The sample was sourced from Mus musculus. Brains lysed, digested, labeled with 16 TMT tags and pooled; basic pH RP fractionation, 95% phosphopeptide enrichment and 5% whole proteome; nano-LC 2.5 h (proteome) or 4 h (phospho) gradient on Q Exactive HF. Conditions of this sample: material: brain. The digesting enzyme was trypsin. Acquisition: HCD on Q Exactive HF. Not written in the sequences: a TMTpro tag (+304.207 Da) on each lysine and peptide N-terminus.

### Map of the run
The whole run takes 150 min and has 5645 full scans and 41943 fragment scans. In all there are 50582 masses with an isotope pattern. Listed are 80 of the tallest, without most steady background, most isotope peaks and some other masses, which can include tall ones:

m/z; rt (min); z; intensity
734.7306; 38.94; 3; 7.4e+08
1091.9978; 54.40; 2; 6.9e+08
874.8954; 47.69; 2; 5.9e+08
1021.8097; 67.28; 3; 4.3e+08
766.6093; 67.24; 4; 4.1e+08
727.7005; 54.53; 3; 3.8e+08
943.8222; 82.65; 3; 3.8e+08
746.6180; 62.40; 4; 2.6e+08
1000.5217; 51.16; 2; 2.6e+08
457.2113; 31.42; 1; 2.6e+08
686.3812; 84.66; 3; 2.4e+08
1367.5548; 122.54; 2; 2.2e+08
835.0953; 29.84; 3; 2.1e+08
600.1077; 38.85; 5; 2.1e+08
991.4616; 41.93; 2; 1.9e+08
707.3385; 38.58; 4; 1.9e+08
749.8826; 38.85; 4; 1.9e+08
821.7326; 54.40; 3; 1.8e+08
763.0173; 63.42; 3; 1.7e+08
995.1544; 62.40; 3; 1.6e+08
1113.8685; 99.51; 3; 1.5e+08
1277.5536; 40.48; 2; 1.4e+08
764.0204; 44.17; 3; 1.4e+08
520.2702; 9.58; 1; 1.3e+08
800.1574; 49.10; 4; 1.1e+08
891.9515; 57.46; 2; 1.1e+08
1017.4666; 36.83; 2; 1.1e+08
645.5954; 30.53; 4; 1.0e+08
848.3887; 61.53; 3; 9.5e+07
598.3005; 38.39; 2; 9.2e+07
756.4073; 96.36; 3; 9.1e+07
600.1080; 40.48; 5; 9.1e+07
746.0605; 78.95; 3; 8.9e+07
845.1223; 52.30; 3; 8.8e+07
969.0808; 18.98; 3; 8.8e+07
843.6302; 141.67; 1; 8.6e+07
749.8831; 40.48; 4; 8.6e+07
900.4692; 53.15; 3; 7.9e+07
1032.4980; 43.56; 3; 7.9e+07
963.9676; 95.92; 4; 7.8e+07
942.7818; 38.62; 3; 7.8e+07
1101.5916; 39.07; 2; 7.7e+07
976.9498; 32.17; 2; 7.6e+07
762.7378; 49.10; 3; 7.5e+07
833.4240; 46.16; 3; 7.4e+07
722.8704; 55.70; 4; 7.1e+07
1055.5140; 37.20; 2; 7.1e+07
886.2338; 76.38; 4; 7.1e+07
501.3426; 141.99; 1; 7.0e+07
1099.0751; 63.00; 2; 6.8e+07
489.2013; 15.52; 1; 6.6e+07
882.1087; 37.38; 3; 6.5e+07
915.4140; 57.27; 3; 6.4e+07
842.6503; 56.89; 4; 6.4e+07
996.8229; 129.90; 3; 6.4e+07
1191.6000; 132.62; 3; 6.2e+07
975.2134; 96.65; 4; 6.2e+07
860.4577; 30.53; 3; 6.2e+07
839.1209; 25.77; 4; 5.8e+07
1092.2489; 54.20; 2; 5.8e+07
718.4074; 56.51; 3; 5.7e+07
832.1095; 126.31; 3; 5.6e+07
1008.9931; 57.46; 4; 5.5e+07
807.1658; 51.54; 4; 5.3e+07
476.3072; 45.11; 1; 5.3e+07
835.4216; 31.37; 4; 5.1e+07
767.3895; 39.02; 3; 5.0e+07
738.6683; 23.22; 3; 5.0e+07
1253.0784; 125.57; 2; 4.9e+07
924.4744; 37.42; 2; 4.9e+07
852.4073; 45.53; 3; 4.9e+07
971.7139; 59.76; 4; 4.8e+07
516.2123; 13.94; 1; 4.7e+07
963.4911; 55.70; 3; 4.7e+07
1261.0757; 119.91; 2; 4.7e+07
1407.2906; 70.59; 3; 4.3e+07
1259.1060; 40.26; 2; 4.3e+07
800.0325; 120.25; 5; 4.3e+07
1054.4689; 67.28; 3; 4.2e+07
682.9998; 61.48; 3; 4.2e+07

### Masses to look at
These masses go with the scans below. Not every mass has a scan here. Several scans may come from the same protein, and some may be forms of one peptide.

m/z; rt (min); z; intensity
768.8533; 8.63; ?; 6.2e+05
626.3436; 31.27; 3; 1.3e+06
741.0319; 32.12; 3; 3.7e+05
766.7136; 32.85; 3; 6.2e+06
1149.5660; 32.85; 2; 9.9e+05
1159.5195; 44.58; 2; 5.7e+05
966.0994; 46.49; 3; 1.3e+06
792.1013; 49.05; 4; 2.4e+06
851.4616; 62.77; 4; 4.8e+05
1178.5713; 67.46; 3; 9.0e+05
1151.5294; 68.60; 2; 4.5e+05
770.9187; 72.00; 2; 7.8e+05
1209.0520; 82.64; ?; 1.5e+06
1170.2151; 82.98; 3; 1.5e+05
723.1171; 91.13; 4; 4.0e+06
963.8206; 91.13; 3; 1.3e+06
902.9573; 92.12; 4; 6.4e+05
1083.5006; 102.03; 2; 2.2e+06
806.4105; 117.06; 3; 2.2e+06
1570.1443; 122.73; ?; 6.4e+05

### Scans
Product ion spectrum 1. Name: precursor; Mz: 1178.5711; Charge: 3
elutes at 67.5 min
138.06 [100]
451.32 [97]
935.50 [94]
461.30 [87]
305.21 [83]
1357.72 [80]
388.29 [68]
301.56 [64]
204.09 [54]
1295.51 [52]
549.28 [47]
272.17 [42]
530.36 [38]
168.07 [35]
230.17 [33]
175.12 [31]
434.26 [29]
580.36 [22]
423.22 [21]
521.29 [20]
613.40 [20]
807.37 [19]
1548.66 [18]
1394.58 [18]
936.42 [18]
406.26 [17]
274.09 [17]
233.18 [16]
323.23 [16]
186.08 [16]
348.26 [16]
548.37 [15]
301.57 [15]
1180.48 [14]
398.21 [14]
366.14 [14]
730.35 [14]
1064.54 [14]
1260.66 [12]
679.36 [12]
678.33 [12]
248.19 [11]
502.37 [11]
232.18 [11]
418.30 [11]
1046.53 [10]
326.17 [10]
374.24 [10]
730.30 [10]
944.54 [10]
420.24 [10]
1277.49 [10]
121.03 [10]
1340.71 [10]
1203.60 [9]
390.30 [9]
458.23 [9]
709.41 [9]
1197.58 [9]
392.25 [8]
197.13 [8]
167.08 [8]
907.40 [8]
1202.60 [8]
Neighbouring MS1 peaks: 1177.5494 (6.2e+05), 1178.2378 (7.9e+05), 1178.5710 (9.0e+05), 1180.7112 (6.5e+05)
Best match: EDEEEEDDVAT(ph)PKPPVEPEEEK with an M+1 precursor (near certain)
Protein: Cytoplasmic dynein 1 intermediate chain 2 (Dync1i2, O88487)
Peak annotations: 451.32 = y1, 935.50 = y5, 305.21 = whole tag, 1357.72 = y9, 1295.51 = b8, 549.28 = b2, 434.26 = b1, 580.36 = y2, 423.22 = int. PPVE, 521.29 = a2, 807.37 = b4, 1548.66 = b11-H3PO4, 1394.58 = b9, 936.42 = b5, 406.26 = a1, 1180.48 = b7, 1064.54 = y6, 1260.66 = y8, 679.36 = y9++, 678.33 = b3, 1046.53 = y6-H2O, 326.17 = int. PVE, 1277.49 = b8-H2O, 709.41 = y3

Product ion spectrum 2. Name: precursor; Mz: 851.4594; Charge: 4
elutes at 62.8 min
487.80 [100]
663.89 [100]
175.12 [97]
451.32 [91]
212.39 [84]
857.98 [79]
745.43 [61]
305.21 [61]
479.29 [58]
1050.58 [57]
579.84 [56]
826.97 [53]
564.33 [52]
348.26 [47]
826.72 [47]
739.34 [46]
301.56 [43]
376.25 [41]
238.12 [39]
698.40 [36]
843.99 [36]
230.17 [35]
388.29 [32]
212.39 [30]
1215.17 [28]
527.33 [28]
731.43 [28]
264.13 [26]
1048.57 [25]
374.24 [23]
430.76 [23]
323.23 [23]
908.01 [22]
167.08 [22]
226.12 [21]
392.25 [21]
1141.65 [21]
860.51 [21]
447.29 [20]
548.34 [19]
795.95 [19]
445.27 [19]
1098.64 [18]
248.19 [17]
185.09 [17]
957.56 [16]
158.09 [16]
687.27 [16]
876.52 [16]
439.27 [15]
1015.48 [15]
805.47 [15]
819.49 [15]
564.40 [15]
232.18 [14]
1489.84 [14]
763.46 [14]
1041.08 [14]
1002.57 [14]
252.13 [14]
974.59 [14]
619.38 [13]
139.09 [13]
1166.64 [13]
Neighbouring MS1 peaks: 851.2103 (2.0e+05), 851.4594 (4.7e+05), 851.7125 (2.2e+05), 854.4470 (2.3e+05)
Best match: AATATRPPGPPPAPQPPS(ph)PAPSPPPRPALAR with an M+1 precursor (near certain)
Protein: Proline-rich AKT1 substrate 1 (Akt1s1, Q9D1F4)
Peak annotations: 487.80 = y9++, 663.89 = y13++, 175.12 = y1, 857.98 = b15++, 745.43 = b13++, 305.21 = whole tag, 479.29 = y9-NH3++, 579.84 = y11++, 826.97 = precursor-H3PO4++++ M+1, 564.33 = b9++, 348.26 = a1, 826.72 = precursor-H3PO4++++, 376.25 = b1, 698.40 = y14-H3PO4++, 527.33 = y5, 430.76 = y8-NH3++, 908.01 = y18-H3PO4++, 167.08 = int. PS-H2O, 226.12 = int. PQ, 1141.65 = y11-NH3, 860.51 = y8-NH3, 447.29 = b2, 548.34 = b3, 185.09 = int. PS, 957.56 = y9-NH3, 158.09 = y1-NH3, 876.52 = b6, 439.27 = y8++, 1489.84 = b13, 763.46 = y7-NH3, 252.13 = int. PPG, 974.59 = y9, 619.38 = b4

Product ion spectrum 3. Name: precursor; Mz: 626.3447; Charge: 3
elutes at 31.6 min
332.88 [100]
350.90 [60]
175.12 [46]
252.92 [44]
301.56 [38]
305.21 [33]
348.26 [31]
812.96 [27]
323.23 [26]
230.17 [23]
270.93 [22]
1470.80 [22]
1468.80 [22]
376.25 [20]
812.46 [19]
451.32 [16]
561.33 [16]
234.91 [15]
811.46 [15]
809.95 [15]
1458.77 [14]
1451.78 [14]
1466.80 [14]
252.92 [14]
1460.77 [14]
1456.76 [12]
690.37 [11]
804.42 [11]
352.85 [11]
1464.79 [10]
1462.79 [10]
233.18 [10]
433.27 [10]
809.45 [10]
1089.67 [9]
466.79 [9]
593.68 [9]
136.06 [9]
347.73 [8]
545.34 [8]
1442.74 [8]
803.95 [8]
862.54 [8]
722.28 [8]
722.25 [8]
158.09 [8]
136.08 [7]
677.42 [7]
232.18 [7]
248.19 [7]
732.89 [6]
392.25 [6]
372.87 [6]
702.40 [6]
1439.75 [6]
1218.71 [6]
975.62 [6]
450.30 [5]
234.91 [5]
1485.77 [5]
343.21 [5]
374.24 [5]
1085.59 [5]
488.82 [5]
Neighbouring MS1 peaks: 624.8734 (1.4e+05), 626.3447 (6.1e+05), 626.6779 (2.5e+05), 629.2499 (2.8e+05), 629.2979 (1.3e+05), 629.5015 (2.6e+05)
Best match: AGQENIS(ph)VSKR (near certain)
Protein: Sodium/potassium-transporting ATPase subunit alpha-2 (Atp1a2, Q6PIE5)
Peak annotations: 175.12 = y1, 305.21 = whole tag, 348.26 = a1, 376.25 = b1, 561.33 = b3, 690.37 = b4, 804.42 = b5, 433.27 = b2, 1089.67 = y7-H3PO4, 593.68 = precursor-H3PO4+++, 347.73 = y3++, 545.34 = y7-H3PO4++, 862.54 = y5-H3PO4, 158.09 = y1-NH3, 677.42 = y3-NH3, 702.40 = y10-H3PO4++, 1218.71 = y8-H3PO4, 975.62 = y6-H3PO4, 1085.59 = b8-H3PO4

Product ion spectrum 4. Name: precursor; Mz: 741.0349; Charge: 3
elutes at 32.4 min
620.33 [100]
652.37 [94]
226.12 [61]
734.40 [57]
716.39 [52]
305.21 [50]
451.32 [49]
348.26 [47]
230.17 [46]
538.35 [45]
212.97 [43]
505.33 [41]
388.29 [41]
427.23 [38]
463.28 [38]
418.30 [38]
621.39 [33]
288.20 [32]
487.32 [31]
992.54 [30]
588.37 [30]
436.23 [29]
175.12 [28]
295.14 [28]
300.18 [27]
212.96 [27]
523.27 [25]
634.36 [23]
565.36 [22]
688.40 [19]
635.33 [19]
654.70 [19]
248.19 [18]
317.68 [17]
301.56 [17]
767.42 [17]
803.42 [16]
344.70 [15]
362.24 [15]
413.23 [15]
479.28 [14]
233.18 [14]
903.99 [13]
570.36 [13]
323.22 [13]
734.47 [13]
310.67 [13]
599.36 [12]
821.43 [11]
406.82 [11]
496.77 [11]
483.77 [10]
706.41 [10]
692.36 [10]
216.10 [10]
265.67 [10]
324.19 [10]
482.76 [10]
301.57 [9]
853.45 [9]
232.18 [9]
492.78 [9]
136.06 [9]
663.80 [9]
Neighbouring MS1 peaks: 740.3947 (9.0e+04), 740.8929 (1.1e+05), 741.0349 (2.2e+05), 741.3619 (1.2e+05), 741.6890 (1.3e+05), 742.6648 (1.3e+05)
Best match: LSM(ox)PQSAAVNTT(ph)PPHNR (likely) / LSM(ox)PQSAAVNT(ph)TPPHNR (long shot) / LSM(ox)PQS(ph)AAVNTTPPHNR (long shot)
Protein: Ral GTPase-activating protein subunit beta (Ralgapb, Q8BQZ4)
Peak annotations, taking the likeliest candidate: 620.33 = y5, 652.37 = b3, 305.21 = whole tag, 505.33 = b2, 418.30 = b1, 487.32 = b2-H2O, 588.37 = b3-CH4SO, 175.12 = y1, 523.27 = y4, 634.36 = b3-H2O, 310.67 = y5++, 663.80 = y12-H2O++

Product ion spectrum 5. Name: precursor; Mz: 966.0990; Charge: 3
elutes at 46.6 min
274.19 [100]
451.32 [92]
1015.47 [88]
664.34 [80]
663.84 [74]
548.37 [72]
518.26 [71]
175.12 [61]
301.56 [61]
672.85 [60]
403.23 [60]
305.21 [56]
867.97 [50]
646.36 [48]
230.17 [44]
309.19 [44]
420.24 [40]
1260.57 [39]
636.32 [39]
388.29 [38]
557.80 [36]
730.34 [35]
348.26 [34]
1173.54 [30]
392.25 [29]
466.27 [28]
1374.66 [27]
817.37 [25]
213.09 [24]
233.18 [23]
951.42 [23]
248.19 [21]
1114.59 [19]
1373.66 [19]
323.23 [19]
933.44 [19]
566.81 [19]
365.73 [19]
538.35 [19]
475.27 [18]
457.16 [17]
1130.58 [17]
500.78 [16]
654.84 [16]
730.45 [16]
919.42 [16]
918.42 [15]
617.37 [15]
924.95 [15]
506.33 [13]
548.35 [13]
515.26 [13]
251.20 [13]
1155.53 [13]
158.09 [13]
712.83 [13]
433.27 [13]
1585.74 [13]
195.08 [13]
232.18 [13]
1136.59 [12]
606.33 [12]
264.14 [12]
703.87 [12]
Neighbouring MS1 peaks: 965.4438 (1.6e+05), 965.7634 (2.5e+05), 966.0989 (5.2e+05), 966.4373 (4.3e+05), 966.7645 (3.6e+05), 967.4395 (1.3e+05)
Best match: DTDAEDGS(ph)EADDERPAWNSK (very likely)
Protein: Sodium-dependent neutral amino acid transporter B(0)AT2 (Slc6a15, Q8BG16)
Peak annotations: 451.32 = y1, 305.21 = whole tag, 646.36 = y8++, 420.24 = b1, 636.32 = b3, 392.25 = a1, 951.42 = b6, 933.44 = precursor-H3PO4+++, 538.35 = y2, 703.87 = y9++

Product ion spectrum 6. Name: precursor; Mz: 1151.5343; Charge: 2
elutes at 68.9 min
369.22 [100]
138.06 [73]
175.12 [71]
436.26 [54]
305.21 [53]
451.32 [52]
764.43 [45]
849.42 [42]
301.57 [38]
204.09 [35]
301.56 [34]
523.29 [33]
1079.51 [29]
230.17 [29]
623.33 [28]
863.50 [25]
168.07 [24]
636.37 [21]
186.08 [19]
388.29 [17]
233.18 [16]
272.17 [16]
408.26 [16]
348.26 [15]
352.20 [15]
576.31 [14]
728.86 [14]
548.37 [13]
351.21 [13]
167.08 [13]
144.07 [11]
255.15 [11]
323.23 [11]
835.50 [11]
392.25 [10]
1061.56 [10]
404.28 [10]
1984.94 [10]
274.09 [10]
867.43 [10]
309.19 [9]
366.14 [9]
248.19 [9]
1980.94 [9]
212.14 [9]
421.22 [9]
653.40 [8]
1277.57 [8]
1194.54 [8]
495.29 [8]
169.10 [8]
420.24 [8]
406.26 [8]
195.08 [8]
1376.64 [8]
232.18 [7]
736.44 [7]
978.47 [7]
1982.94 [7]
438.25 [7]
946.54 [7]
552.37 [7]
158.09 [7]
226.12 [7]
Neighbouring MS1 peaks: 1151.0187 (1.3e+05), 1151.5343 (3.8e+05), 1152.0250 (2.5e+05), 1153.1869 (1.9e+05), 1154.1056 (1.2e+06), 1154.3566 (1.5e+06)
Best match: MSLQVM(ox)DTEPEGQS(ph)PPR (very likely)
Protein: Phospholipid phosphatase-related protein type 4 (Plppr4, Q7TME0)
Peak annotations: 369.22 = y3, 175.12 = y1, 436.26 = b1, 305.21 = whole tag, 764.43 = b4, 849.42 = y8-H3PO4, 523.29 = b2, 1079.51 = y10-H3PO4, 623.33 = y6-H3PO4, 863.50 = b5, 636.37 = b3, 272.17 = y2, 408.26 = a1, 352.20 = y3-NH3, 351.21 = y3-H2O, 255.15 = y2-NH3, 835.50 = a5, 1061.56 = b7-CH4SO, 1194.54 = y11-H3PO4, 495.29 = a2, 736.44 = a4, 978.47 = y9-H3PO4, 438.25 = y4-H3PO4, 946.54 = b6-CH4SO, 158.09 = y1-NH3

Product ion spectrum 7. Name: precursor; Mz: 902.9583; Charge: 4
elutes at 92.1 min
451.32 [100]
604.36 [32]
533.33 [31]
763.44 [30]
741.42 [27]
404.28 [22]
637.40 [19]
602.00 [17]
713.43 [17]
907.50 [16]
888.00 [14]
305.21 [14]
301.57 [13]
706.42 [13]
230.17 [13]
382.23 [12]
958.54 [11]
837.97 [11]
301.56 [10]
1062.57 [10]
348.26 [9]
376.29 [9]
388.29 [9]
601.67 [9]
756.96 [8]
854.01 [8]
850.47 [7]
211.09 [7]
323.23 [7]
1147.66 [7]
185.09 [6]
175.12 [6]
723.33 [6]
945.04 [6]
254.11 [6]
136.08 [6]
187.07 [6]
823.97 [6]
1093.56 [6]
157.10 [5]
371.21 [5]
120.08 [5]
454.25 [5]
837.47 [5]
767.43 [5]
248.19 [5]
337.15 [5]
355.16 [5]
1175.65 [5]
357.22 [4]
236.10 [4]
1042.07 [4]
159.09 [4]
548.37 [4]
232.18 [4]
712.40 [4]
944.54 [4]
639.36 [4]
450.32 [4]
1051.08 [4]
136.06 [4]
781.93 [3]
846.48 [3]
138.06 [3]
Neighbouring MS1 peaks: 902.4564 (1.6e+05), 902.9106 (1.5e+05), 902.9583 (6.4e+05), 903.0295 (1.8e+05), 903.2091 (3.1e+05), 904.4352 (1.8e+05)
Best match: VEAHPENNRPIIQIPSSTEGEGSGS(ph)WK with an M+1 precursor (very likely)
Protein: Phospholipid phosphatase-related protein type 4 (Plppr4, Q7TME0)
Peak annotations: 451.32 = y1, 604.36 = b3, 533.33 = b2, 763.44 = y4-H3PO4, 741.42 = b4, 404.28 = b1, 637.40 = y2, 602.00 = b13+++ M+1, 713.43 = a4, 907.50 = y6-H3PO4, 305.21 = whole tag, 706.42 = y3-H3PO4, 382.23 = y4-H3PO4++, 958.54 = b14++, 837.97 = b12++, 376.29 = a1, 601.67 = b13+++, 850.47 = y5-H3PO4, 185.09 = int. PS, 187.07 = int. EG, 1093.56 = y8-H3PO4, 157.10 = int. PS-CO, 371.21 = b4++, 454.25 = y6-H3PO4++, 1042.07 = b16-NH3++, 159.09 = W immonium, 639.36 = b14+++

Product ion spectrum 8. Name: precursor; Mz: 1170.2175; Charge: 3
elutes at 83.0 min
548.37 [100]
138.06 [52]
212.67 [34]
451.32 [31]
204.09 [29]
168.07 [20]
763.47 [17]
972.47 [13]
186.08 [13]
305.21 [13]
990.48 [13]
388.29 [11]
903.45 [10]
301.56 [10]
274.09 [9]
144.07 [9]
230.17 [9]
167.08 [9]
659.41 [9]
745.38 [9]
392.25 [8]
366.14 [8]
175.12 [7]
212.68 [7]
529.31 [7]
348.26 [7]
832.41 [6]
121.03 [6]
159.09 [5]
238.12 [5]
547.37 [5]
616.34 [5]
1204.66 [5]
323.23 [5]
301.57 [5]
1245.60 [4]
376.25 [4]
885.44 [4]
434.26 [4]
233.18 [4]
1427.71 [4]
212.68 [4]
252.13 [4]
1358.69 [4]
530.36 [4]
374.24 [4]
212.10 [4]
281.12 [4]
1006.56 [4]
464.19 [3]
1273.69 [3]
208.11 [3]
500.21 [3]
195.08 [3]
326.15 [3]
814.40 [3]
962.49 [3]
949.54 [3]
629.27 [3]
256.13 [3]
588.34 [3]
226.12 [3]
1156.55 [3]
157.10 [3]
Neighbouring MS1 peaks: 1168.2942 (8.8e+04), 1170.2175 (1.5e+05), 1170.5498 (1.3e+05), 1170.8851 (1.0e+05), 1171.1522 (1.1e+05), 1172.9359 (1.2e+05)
Best match: SHSESASPSALSSS(ph)PNNLS(ph)PTGWSQPK (toss-up) / SHSESASPSALS(ph)SSPNNLS(ph)PTGWSQPK (long shot) / SHSESASPSALSS(ph)SPNNLS(ph)PTGWSQPK (long shot) / SHSESASPSALS(ph)SS(ph)PNNLSPTGWSQPK (long shot)
Protein: RAF proto-oncogene serine/threonine-protein kinase (Raf1, Q99N57)
Peak annotations, taking the likeliest candidate: 548.37 = y2, 451.32 = y1, 763.47 = y4, 972.47 = b7-H2O, 305.21 = whole tag, 990.48 = b7, 903.45 = b6, 659.41 = y3-NH3, 745.38 = b4, 392.25 = b1, 529.31 = b2, 832.41 = b5, 159.09 = W immonium, 238.12 = int. ASP-H2O, 616.34 = b3, 1204.66 = y8, 1245.60 = b10, 885.44 = b6-H2O, 1427.71 = b12-H2O, 1358.69 = b11, 530.36 = y2-H2O, 212.10 = int. PN, 1006.56 = y6, 1273.69 = y9-H3PO4, 326.15 = int. PNN, 814.40 = b5-H2O, 962.49 = a7, 949.54 = y5, 256.13 = int. ASP, 588.34 = a3, 226.12 = int. QP, 1156.55 = b9-H2O

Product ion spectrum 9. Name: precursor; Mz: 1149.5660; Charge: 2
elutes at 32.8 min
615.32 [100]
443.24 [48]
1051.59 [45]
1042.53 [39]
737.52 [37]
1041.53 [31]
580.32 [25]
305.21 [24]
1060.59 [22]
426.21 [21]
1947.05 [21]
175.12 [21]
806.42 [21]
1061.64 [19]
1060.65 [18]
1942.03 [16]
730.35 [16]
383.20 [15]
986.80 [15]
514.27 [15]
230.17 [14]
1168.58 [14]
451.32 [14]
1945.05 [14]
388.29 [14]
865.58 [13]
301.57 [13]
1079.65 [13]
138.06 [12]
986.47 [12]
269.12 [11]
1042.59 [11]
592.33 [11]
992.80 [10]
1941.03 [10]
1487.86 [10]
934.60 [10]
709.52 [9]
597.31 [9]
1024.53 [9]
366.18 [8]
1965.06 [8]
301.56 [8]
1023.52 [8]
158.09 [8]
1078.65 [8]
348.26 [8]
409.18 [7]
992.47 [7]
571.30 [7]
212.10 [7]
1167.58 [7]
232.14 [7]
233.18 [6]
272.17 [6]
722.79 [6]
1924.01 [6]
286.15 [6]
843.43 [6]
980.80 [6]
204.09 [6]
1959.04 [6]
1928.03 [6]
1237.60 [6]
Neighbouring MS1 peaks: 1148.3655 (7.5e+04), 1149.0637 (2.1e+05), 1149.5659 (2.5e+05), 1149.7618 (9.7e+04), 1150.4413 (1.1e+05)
Best match: KQS(ph)GS(ph)PTLDTAPNGR with an M+1 precursor (likely) / KQS(ph)GSPT(ph)LDTAPNGR with an M+1 precursor (long shot)
Protein: Sodium-dependent neutral amino acid transporter B(0)AT2 (Slc6a15, Q8BG16)
Peak annotations, taking the likeliest candidate: 615.32 = y6, 443.24 = y4, 1042.53 = y10 M+1, 737.52 = b1, 1041.53 = y10, 305.21 = whole tag, 426.21 = y4-NH3, 175.12 = y1, 730.35 = y7, 514.27 = y5, 1168.58 = y12-H3PO4 M+1, 865.58 = b2, 269.12 = int. PNG, 934.60 = b3-H3PO4, 709.52 = a1, 597.31 = y6-H2O, 1024.53 = y10-H2O M+1, 1023.52 = y10-H2O, 158.09 = y1-NH3, 1167.58 = y12-H3PO4, 232.14 = y2, 843.43 = y8

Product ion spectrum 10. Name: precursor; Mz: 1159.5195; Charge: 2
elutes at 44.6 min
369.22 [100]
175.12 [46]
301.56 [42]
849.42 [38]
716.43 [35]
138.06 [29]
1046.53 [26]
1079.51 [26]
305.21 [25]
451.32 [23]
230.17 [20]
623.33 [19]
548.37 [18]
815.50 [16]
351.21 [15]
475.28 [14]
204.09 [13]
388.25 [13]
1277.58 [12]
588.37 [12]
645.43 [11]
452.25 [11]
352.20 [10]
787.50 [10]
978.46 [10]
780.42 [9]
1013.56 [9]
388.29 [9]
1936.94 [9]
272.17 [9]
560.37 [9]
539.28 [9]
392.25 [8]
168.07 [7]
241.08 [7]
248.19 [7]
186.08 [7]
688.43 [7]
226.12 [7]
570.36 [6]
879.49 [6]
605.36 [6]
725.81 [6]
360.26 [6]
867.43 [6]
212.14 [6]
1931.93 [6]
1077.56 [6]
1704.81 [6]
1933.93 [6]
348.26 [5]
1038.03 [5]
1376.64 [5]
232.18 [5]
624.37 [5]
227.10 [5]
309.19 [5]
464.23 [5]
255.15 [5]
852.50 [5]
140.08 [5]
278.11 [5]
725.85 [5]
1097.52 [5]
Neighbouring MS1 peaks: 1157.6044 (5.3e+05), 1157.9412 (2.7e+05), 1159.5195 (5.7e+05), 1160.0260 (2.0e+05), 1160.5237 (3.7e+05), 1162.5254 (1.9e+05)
Compared with scan 6, this peptide measures about 15.97 Da heavier. The peaks in common include that scan's y1, y2 and y3.
Best match: M(ox)SLQVM(ox)DTEPEGQS(ph)PPR (near certain)
Protein: Phospholipid phosphatase-related protein type 4 (Plppr4, Q7TME0)
Peak annotations: 369.22 = y3, 175.12 = y1, 849.42 = y8-H3PO4, 716.43 = b4-CH4SO, 1079.51 = y10-H3PO4, 305.21 = whole tag, 623.33 = y6-H3PO4, 815.50 = b5-CH4SO, 351.21 = y3-H2O, 475.28 = b2-CH4SO, 588.37 = b3-CH4SO, 452.25 = b1, 352.20 = y3-NH3, 978.46 = y9-H3PO4, 780.42 = b4, 272.17 = y2, 539.28 = b2, 879.49 = b5, 1077.56 = b7-CH4SO, 624.37 = a3, 255.15 = y2-NH3

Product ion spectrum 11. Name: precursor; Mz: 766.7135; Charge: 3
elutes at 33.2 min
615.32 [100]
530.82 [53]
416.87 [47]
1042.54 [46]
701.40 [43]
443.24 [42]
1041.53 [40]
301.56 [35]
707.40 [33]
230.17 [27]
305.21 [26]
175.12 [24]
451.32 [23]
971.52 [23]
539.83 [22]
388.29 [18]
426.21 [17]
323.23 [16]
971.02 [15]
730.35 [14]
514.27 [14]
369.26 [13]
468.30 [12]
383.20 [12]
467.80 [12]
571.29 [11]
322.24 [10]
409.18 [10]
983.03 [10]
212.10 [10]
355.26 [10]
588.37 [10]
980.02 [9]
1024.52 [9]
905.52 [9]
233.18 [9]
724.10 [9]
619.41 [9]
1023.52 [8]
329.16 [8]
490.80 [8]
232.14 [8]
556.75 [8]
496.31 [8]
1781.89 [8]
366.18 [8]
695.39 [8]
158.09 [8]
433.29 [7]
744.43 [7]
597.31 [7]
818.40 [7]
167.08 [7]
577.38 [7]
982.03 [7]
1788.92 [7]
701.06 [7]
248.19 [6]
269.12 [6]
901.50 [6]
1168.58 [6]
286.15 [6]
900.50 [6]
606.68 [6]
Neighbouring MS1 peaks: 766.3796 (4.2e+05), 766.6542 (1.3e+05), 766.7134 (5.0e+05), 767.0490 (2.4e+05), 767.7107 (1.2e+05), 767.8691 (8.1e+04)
Best match: KQS(ph)GS(ph)PTLDTAPNGR with an M+1 precursor (very likely) / KQS(ph)GSPT(ph)LDTAPNGR with an M+1 precursor (long shot)
Protein: Sodium-dependent neutral amino acid transporter B(0)AT2 (Slc6a15, Q8BG16)
Peak annotations, taking the likeliest candidate: 615.32 = y6, 1042.54 = y10 M+1, 443.24 = y4, 1041.53 = y10, 305.21 = whole tag, 175.12 = y1, 426.21 = y4-NH3, 730.35 = y7, 514.27 = y5, 369.26 = b1++, 468.30 = b3-H3PO4++ M+1, 467.80 = b3-H3PO4++, 1024.52 = y10-H2O M+1, 1023.52 = y10-H2O, 329.16 = y3-NH3, 232.14 = y2, 496.31 = b4-H3PO4++, 158.09 = y1-NH3, 433.29 = b2++, 597.31 = y6-H2O, 269.12 = int. PNG

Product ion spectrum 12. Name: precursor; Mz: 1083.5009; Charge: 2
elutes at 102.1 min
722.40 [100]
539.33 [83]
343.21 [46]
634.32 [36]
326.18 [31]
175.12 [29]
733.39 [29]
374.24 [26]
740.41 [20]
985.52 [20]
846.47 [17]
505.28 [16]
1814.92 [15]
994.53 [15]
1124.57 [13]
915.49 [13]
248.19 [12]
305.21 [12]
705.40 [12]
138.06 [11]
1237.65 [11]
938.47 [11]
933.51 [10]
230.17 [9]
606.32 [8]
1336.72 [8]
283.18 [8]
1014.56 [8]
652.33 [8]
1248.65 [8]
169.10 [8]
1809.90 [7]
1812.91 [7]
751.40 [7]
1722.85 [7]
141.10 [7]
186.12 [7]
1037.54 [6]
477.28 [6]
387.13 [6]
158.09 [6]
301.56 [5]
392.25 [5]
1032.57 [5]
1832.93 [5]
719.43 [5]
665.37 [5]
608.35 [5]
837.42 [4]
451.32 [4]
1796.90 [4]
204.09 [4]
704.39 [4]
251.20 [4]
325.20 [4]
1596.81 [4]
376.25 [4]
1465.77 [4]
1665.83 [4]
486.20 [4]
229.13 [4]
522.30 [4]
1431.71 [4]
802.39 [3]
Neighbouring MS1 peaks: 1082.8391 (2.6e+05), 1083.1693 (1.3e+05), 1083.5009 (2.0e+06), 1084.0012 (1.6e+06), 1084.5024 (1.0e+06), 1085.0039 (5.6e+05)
Best match: S(ph)MEVLSVTDGGS(ph)PVPAR (near certain)
Protein: Serine/threonine-protein kinase BRSK2 (Brsk2, Q69Z98)
Peak annotations: 722.40 = y8-H3PO4, 539.33 = y5, 343.21 = y3, 634.32 = b3-H3PO4, 326.18 = y3-NH3, 175.12 = y1, 733.39 = b4-H3PO4, 846.47 = b5-H3PO4, 505.28 = b2-H3PO4, 1124.57 = y12-H3PO4, 305.21 = whole tag, 1237.65 = y13-H3PO4, 938.47 = y10-H3PO4, 933.51 = b6-H3PO4, 1336.72 = y14-H3PO4, 1248.65 = b9-H3PO4, 169.10 = int. PA, 141.10 = int. PA-CO, 1037.54 = y11-H3PO4, 158.09 = y1-NH3, 1032.57 = b7-H3PO4, 665.37 = y7-H3PO4, 608.35 = y6-H3PO4, 837.42 = y9-H3PO4, 325.20 = y3-H2O, 1596.81 = y16-H3PO4, 1465.77 = y15-H3PO4, 229.13 = y2-NH3, 522.30 = y5-NH3

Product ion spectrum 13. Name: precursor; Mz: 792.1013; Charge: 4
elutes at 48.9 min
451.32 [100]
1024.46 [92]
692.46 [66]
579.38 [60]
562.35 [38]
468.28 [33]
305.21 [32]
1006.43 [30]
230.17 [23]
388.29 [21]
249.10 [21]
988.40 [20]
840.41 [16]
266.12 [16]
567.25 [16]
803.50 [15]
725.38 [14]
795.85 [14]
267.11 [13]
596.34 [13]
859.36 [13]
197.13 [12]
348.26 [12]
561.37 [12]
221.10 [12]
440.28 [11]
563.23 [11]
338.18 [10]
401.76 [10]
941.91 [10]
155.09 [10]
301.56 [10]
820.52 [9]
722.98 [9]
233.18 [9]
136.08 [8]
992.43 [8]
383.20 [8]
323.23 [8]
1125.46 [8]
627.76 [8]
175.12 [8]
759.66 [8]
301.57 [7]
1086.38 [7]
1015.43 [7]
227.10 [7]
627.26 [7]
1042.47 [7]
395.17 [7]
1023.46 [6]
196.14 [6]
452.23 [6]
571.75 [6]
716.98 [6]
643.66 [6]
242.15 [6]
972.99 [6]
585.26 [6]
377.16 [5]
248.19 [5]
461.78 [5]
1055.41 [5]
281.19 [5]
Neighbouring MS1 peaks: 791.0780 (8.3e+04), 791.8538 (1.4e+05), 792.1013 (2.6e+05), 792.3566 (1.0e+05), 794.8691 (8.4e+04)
Best match: YQEDS(ph)DPERS(ph)DYEEHQLQK with an M+1 precursor (toss-up) / YQEDSDPERS(ph)DY(ph)EEHQLQK with an M+1 precursor (long shot) / YQEDS(ph)DPERSDY(ph)EEHQLQK with an M+1 precursor (long shot)
Protein: RNA demethylase ALKBH5 (Alkbh5, Q3TSG4)
Peak annotations, taking the likeliest candidate: 451.32 = y1, 1024.46 = b6-H3PO4, 692.46 = y3, 579.38 = y2, 562.35 = y2-NH3, 468.28 = b1, 305.21 = whole tag, 249.10 = int. EH-H2O, 840.41 = b4, 266.12 = int. HQ, 803.50 = y4-NH3, 725.38 = b3, 267.11 = int. EH, 596.34 = b2, 561.37 = y2-H2O, 440.28 = a1, 820.52 = y4, 136.08 = Y immonium, 383.20 = int. PER, 227.10 = int. PE, 395.17 = int. EHQ, 242.15 = int. QL, 972.99 = y13-H3PO4++, 377.16 = int. EHQ-H2O, 1055.41 = b14-H3PO4++

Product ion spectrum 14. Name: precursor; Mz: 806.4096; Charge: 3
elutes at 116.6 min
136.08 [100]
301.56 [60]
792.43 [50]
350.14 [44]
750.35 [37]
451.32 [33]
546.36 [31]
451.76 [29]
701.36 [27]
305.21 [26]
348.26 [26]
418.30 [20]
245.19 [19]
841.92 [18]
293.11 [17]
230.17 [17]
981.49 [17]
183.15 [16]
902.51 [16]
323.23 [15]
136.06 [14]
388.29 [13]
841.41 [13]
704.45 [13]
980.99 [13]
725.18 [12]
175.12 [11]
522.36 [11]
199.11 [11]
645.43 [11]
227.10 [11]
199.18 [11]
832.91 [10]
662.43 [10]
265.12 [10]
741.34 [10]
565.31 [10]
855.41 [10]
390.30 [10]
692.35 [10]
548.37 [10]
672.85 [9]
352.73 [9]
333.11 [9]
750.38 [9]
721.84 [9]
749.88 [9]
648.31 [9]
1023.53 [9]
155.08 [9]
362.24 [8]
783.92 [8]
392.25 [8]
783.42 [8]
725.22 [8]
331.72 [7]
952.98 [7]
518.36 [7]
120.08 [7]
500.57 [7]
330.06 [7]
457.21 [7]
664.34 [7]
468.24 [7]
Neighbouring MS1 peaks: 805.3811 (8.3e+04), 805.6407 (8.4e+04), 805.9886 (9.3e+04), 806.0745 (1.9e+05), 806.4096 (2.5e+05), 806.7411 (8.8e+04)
Best match: SRRES(ph)PESEGPIYEGLIL with an M+1 precursor (very likely)
Protein: Vacuolar protein sorting-associated protein 35 (Vps35, Q9EQH3)
Peak annotations: 136.08 = Y immonium, 350.14 = int. YEG, 750.35 = b10++, 451.76 = b5-H3PO4++, 701.36 = b10-H3PO4++, 305.21 = whole tag, 245.19 = y2, 981.49 = b15-H3PO4++ M+1, 902.51 = b5-H3PO4, 704.45 = b3, 980.99 = b15-H3PO4++, 741.34 = b10-H2O++, 855.41 = b12++, 672.85 = b9-H3PO4++, 352.73 = b3++, 750.38 = b11-H3PO4++ M+1, 721.84 = b9++, 749.88 = b11-H3PO4++, 648.31 = b8-H2O++, 392.25 = b1

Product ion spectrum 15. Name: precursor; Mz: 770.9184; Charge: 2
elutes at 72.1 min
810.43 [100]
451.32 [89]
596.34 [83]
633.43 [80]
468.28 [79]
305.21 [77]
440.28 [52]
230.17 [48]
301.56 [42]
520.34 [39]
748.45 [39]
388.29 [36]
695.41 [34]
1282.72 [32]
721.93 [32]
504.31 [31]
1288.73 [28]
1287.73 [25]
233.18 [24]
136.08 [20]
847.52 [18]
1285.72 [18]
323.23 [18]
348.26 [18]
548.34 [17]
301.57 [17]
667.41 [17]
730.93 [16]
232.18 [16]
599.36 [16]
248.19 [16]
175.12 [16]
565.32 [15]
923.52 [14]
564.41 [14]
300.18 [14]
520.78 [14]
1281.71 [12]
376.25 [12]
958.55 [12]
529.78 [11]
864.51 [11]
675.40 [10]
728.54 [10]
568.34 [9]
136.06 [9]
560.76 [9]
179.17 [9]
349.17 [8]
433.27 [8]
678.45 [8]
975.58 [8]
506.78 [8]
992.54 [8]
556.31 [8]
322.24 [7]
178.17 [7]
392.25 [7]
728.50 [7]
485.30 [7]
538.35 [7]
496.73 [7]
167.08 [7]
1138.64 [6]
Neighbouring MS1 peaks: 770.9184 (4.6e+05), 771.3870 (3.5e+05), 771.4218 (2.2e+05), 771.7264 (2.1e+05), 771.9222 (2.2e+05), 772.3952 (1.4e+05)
Best match: YQVDLS(ph)K (near certain)
Protein: Sodium/potassium-transporting ATPase subunit alpha-2 (Atp1a2, Q6PIE5)
Peak annotations: 810.43 = b4, 451.32 = y1, 596.34 = b2, 633.43 = y3-H3PO4, 468.28 = b1, 305.21 = whole tag, 440.28 = a1, 520.34 = y2-H3PO4, 748.45 = y4-H3PO4, 695.41 = b3, 721.93 = precursor-H3PO4++, 136.08 = Y immonium, 847.52 = y5-H3PO4, 667.41 = a3, 923.52 = b5, 568.34 = a2, 975.58 = y6-H3PO4, 992.54 = b6-H3PO4

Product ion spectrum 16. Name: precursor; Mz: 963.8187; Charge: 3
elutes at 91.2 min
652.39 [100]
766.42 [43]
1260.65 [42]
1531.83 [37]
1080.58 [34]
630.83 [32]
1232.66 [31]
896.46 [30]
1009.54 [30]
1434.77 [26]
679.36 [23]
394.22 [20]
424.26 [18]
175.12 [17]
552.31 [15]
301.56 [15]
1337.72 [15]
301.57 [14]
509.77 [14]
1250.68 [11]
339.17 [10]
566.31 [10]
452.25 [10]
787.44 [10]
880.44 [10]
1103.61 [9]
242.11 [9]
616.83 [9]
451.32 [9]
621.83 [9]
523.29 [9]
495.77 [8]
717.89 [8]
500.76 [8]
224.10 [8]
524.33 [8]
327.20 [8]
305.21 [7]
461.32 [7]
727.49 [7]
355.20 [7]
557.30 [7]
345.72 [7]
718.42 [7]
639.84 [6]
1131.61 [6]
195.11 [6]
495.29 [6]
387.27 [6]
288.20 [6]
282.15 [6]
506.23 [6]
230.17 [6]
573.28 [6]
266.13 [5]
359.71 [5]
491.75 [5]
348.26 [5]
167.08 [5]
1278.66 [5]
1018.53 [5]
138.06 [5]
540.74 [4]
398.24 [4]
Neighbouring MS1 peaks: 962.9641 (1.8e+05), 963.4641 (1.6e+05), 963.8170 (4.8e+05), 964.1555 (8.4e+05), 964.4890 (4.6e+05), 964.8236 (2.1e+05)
Best match: RQES(ph)GSSLEPPSGLALEDGAHVLR (very likely) / RQESGSS(ph)LEPPSGLALEDGAHVLR (long shot)
Protein: Trafficking protein particle complex subunit 10 (Trappc10, Q3TLI0)
Peak annotations, taking the likeliest candidate: 652.39 = y6, 766.42 = y15++, 1260.65 = b9-H3PO4, 1531.83 = y15, 1080.58 = y10, 630.83 = b9-H3PO4++, 896.46 = y8, 1009.54 = y9, 1434.77 = y14, 679.36 = b10-H3PO4++, 394.22 = b4-H3PO4++, 175.12 = y1, 1337.72 = y13, 509.77 = b7-H3PO4++, 1250.68 = y12, 339.17 = int. PPSG, 566.31 = b8-H3PO4++, 452.25 = int. PPSGL, 787.44 = b4-H3PO4, 242.11 = int. PSG, 523.29 = int. PPSGLA, 717.89 = y14++, 224.10 = int. PSG-H2O, 524.33 = y4, 305.21 = whole tag, 461.32 = b1, 355.20 = int. PSGL, 718.42 = b3, 1131.61 = b8-H3PO4, 195.11 = int. PP, 387.27 = y3, 288.20 = y2, 282.15 = int. PPS, 506.23 = b6-H2O++, 266.13 = int. GAH, 359.71 = b3++, 1018.53 = b7-H3PO4

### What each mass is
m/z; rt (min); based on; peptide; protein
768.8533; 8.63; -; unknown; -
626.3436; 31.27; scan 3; AGQENIS(ph)VSKR; Atp1a2
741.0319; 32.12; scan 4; LSM(ox)PQSAAVNTT(ph)PPHNR (site uncertain); Ralgapb
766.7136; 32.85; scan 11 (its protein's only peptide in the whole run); KQS(ph)GS(ph)PTLDTAPNGR with an M+1 precursor (site uncertain); Slc6a15 (rests on one peptide)
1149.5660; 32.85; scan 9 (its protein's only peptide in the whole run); KQS(ph)GS(ph)PTLDTAPNGR with an M+1 precursor (site uncertain); Slc6a15 (rests on one peptide)
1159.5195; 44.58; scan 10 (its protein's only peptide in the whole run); M(ox)SLQVM(ox)DTEPEGQS(ph)PPR; Plppr4 (rests on one peptide)
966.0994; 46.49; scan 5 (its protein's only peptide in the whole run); DTDAEDGS(ph)EADDERPAWNSK; Slc6a15 (rests on one peptide)
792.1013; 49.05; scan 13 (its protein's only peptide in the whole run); YQEDS(ph)DPERS(ph)DYEEHQLQK with an M+1 precursor (site uncertain); Alkbh5 (rests on one peptide)
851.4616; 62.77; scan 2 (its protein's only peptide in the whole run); AATATRPPGPPPAPQPPS(ph)PAPSPPPRPALAR with an M+1 precursor; Akt1s1 (rests on one peptide)
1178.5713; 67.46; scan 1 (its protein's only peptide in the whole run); EDEEEEDDVAT(ph)PKPPVEPEEEK with an M+1 precursor; Dync1i2 (rests on one peptide)
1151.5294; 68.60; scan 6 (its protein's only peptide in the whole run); MSLQVM(ox)DTEPEGQS(ph)PPR; Plppr4 (rests on one peptide)
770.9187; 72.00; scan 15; YQVDLS(ph)K; Atp1a2
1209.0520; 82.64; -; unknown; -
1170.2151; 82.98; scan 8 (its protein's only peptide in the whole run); SHSESASPSALSSS(ph)PNNLS(ph)PTGWSQPK (site uncertain); Raf1 (rests on one peptide)
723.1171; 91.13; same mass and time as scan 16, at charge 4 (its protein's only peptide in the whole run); RQES(ph)GSSLEPPSGLALEDGAHVLR (site uncertain); Trappc10 (rests on one peptide)
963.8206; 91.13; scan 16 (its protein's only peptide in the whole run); RQES(ph)GSSLEPPSGLALEDGAHVLR (site uncertain); Trappc10 (rests on one peptide)
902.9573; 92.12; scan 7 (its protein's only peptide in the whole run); VEAHPENNRPIIQIPSSTEGEGSGS(ph)WK with an M+1 precursor; Plppr4 (rests on one peptide)
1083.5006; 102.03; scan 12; S(ph)MEVLSVTDGGS(ph)PVPAR; Brsk2
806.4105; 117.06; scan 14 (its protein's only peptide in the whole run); SRRES(ph)PESEGPIYEGLIL with an M+1 precursor; Vps35 (rests on one peptide)
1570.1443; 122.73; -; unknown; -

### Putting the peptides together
- Scans 3 and 15: 2 peptides of Sodium/potassium-transporting ATPase subunit alpha-2 (Atp1a2, Q6PIE5). These scans cover residues 53-59 and 433-443 of its 1020 residues.
- Scans 5, 9 and 11: 2 peptides of Sodium-dependent neutral amino acid transporter B(0)AT2 (Slc6a15, Q8BG16). These scans cover residues 48-67 and 697-711 of its 729 residues.
- Scans 6, 7 and 10: 2 peptides of Phospholipid phosphatase-related protein type 4 (Plppr4, Q7TME0). These scans cover residues 461-477 and 625-651 of its 766 residues.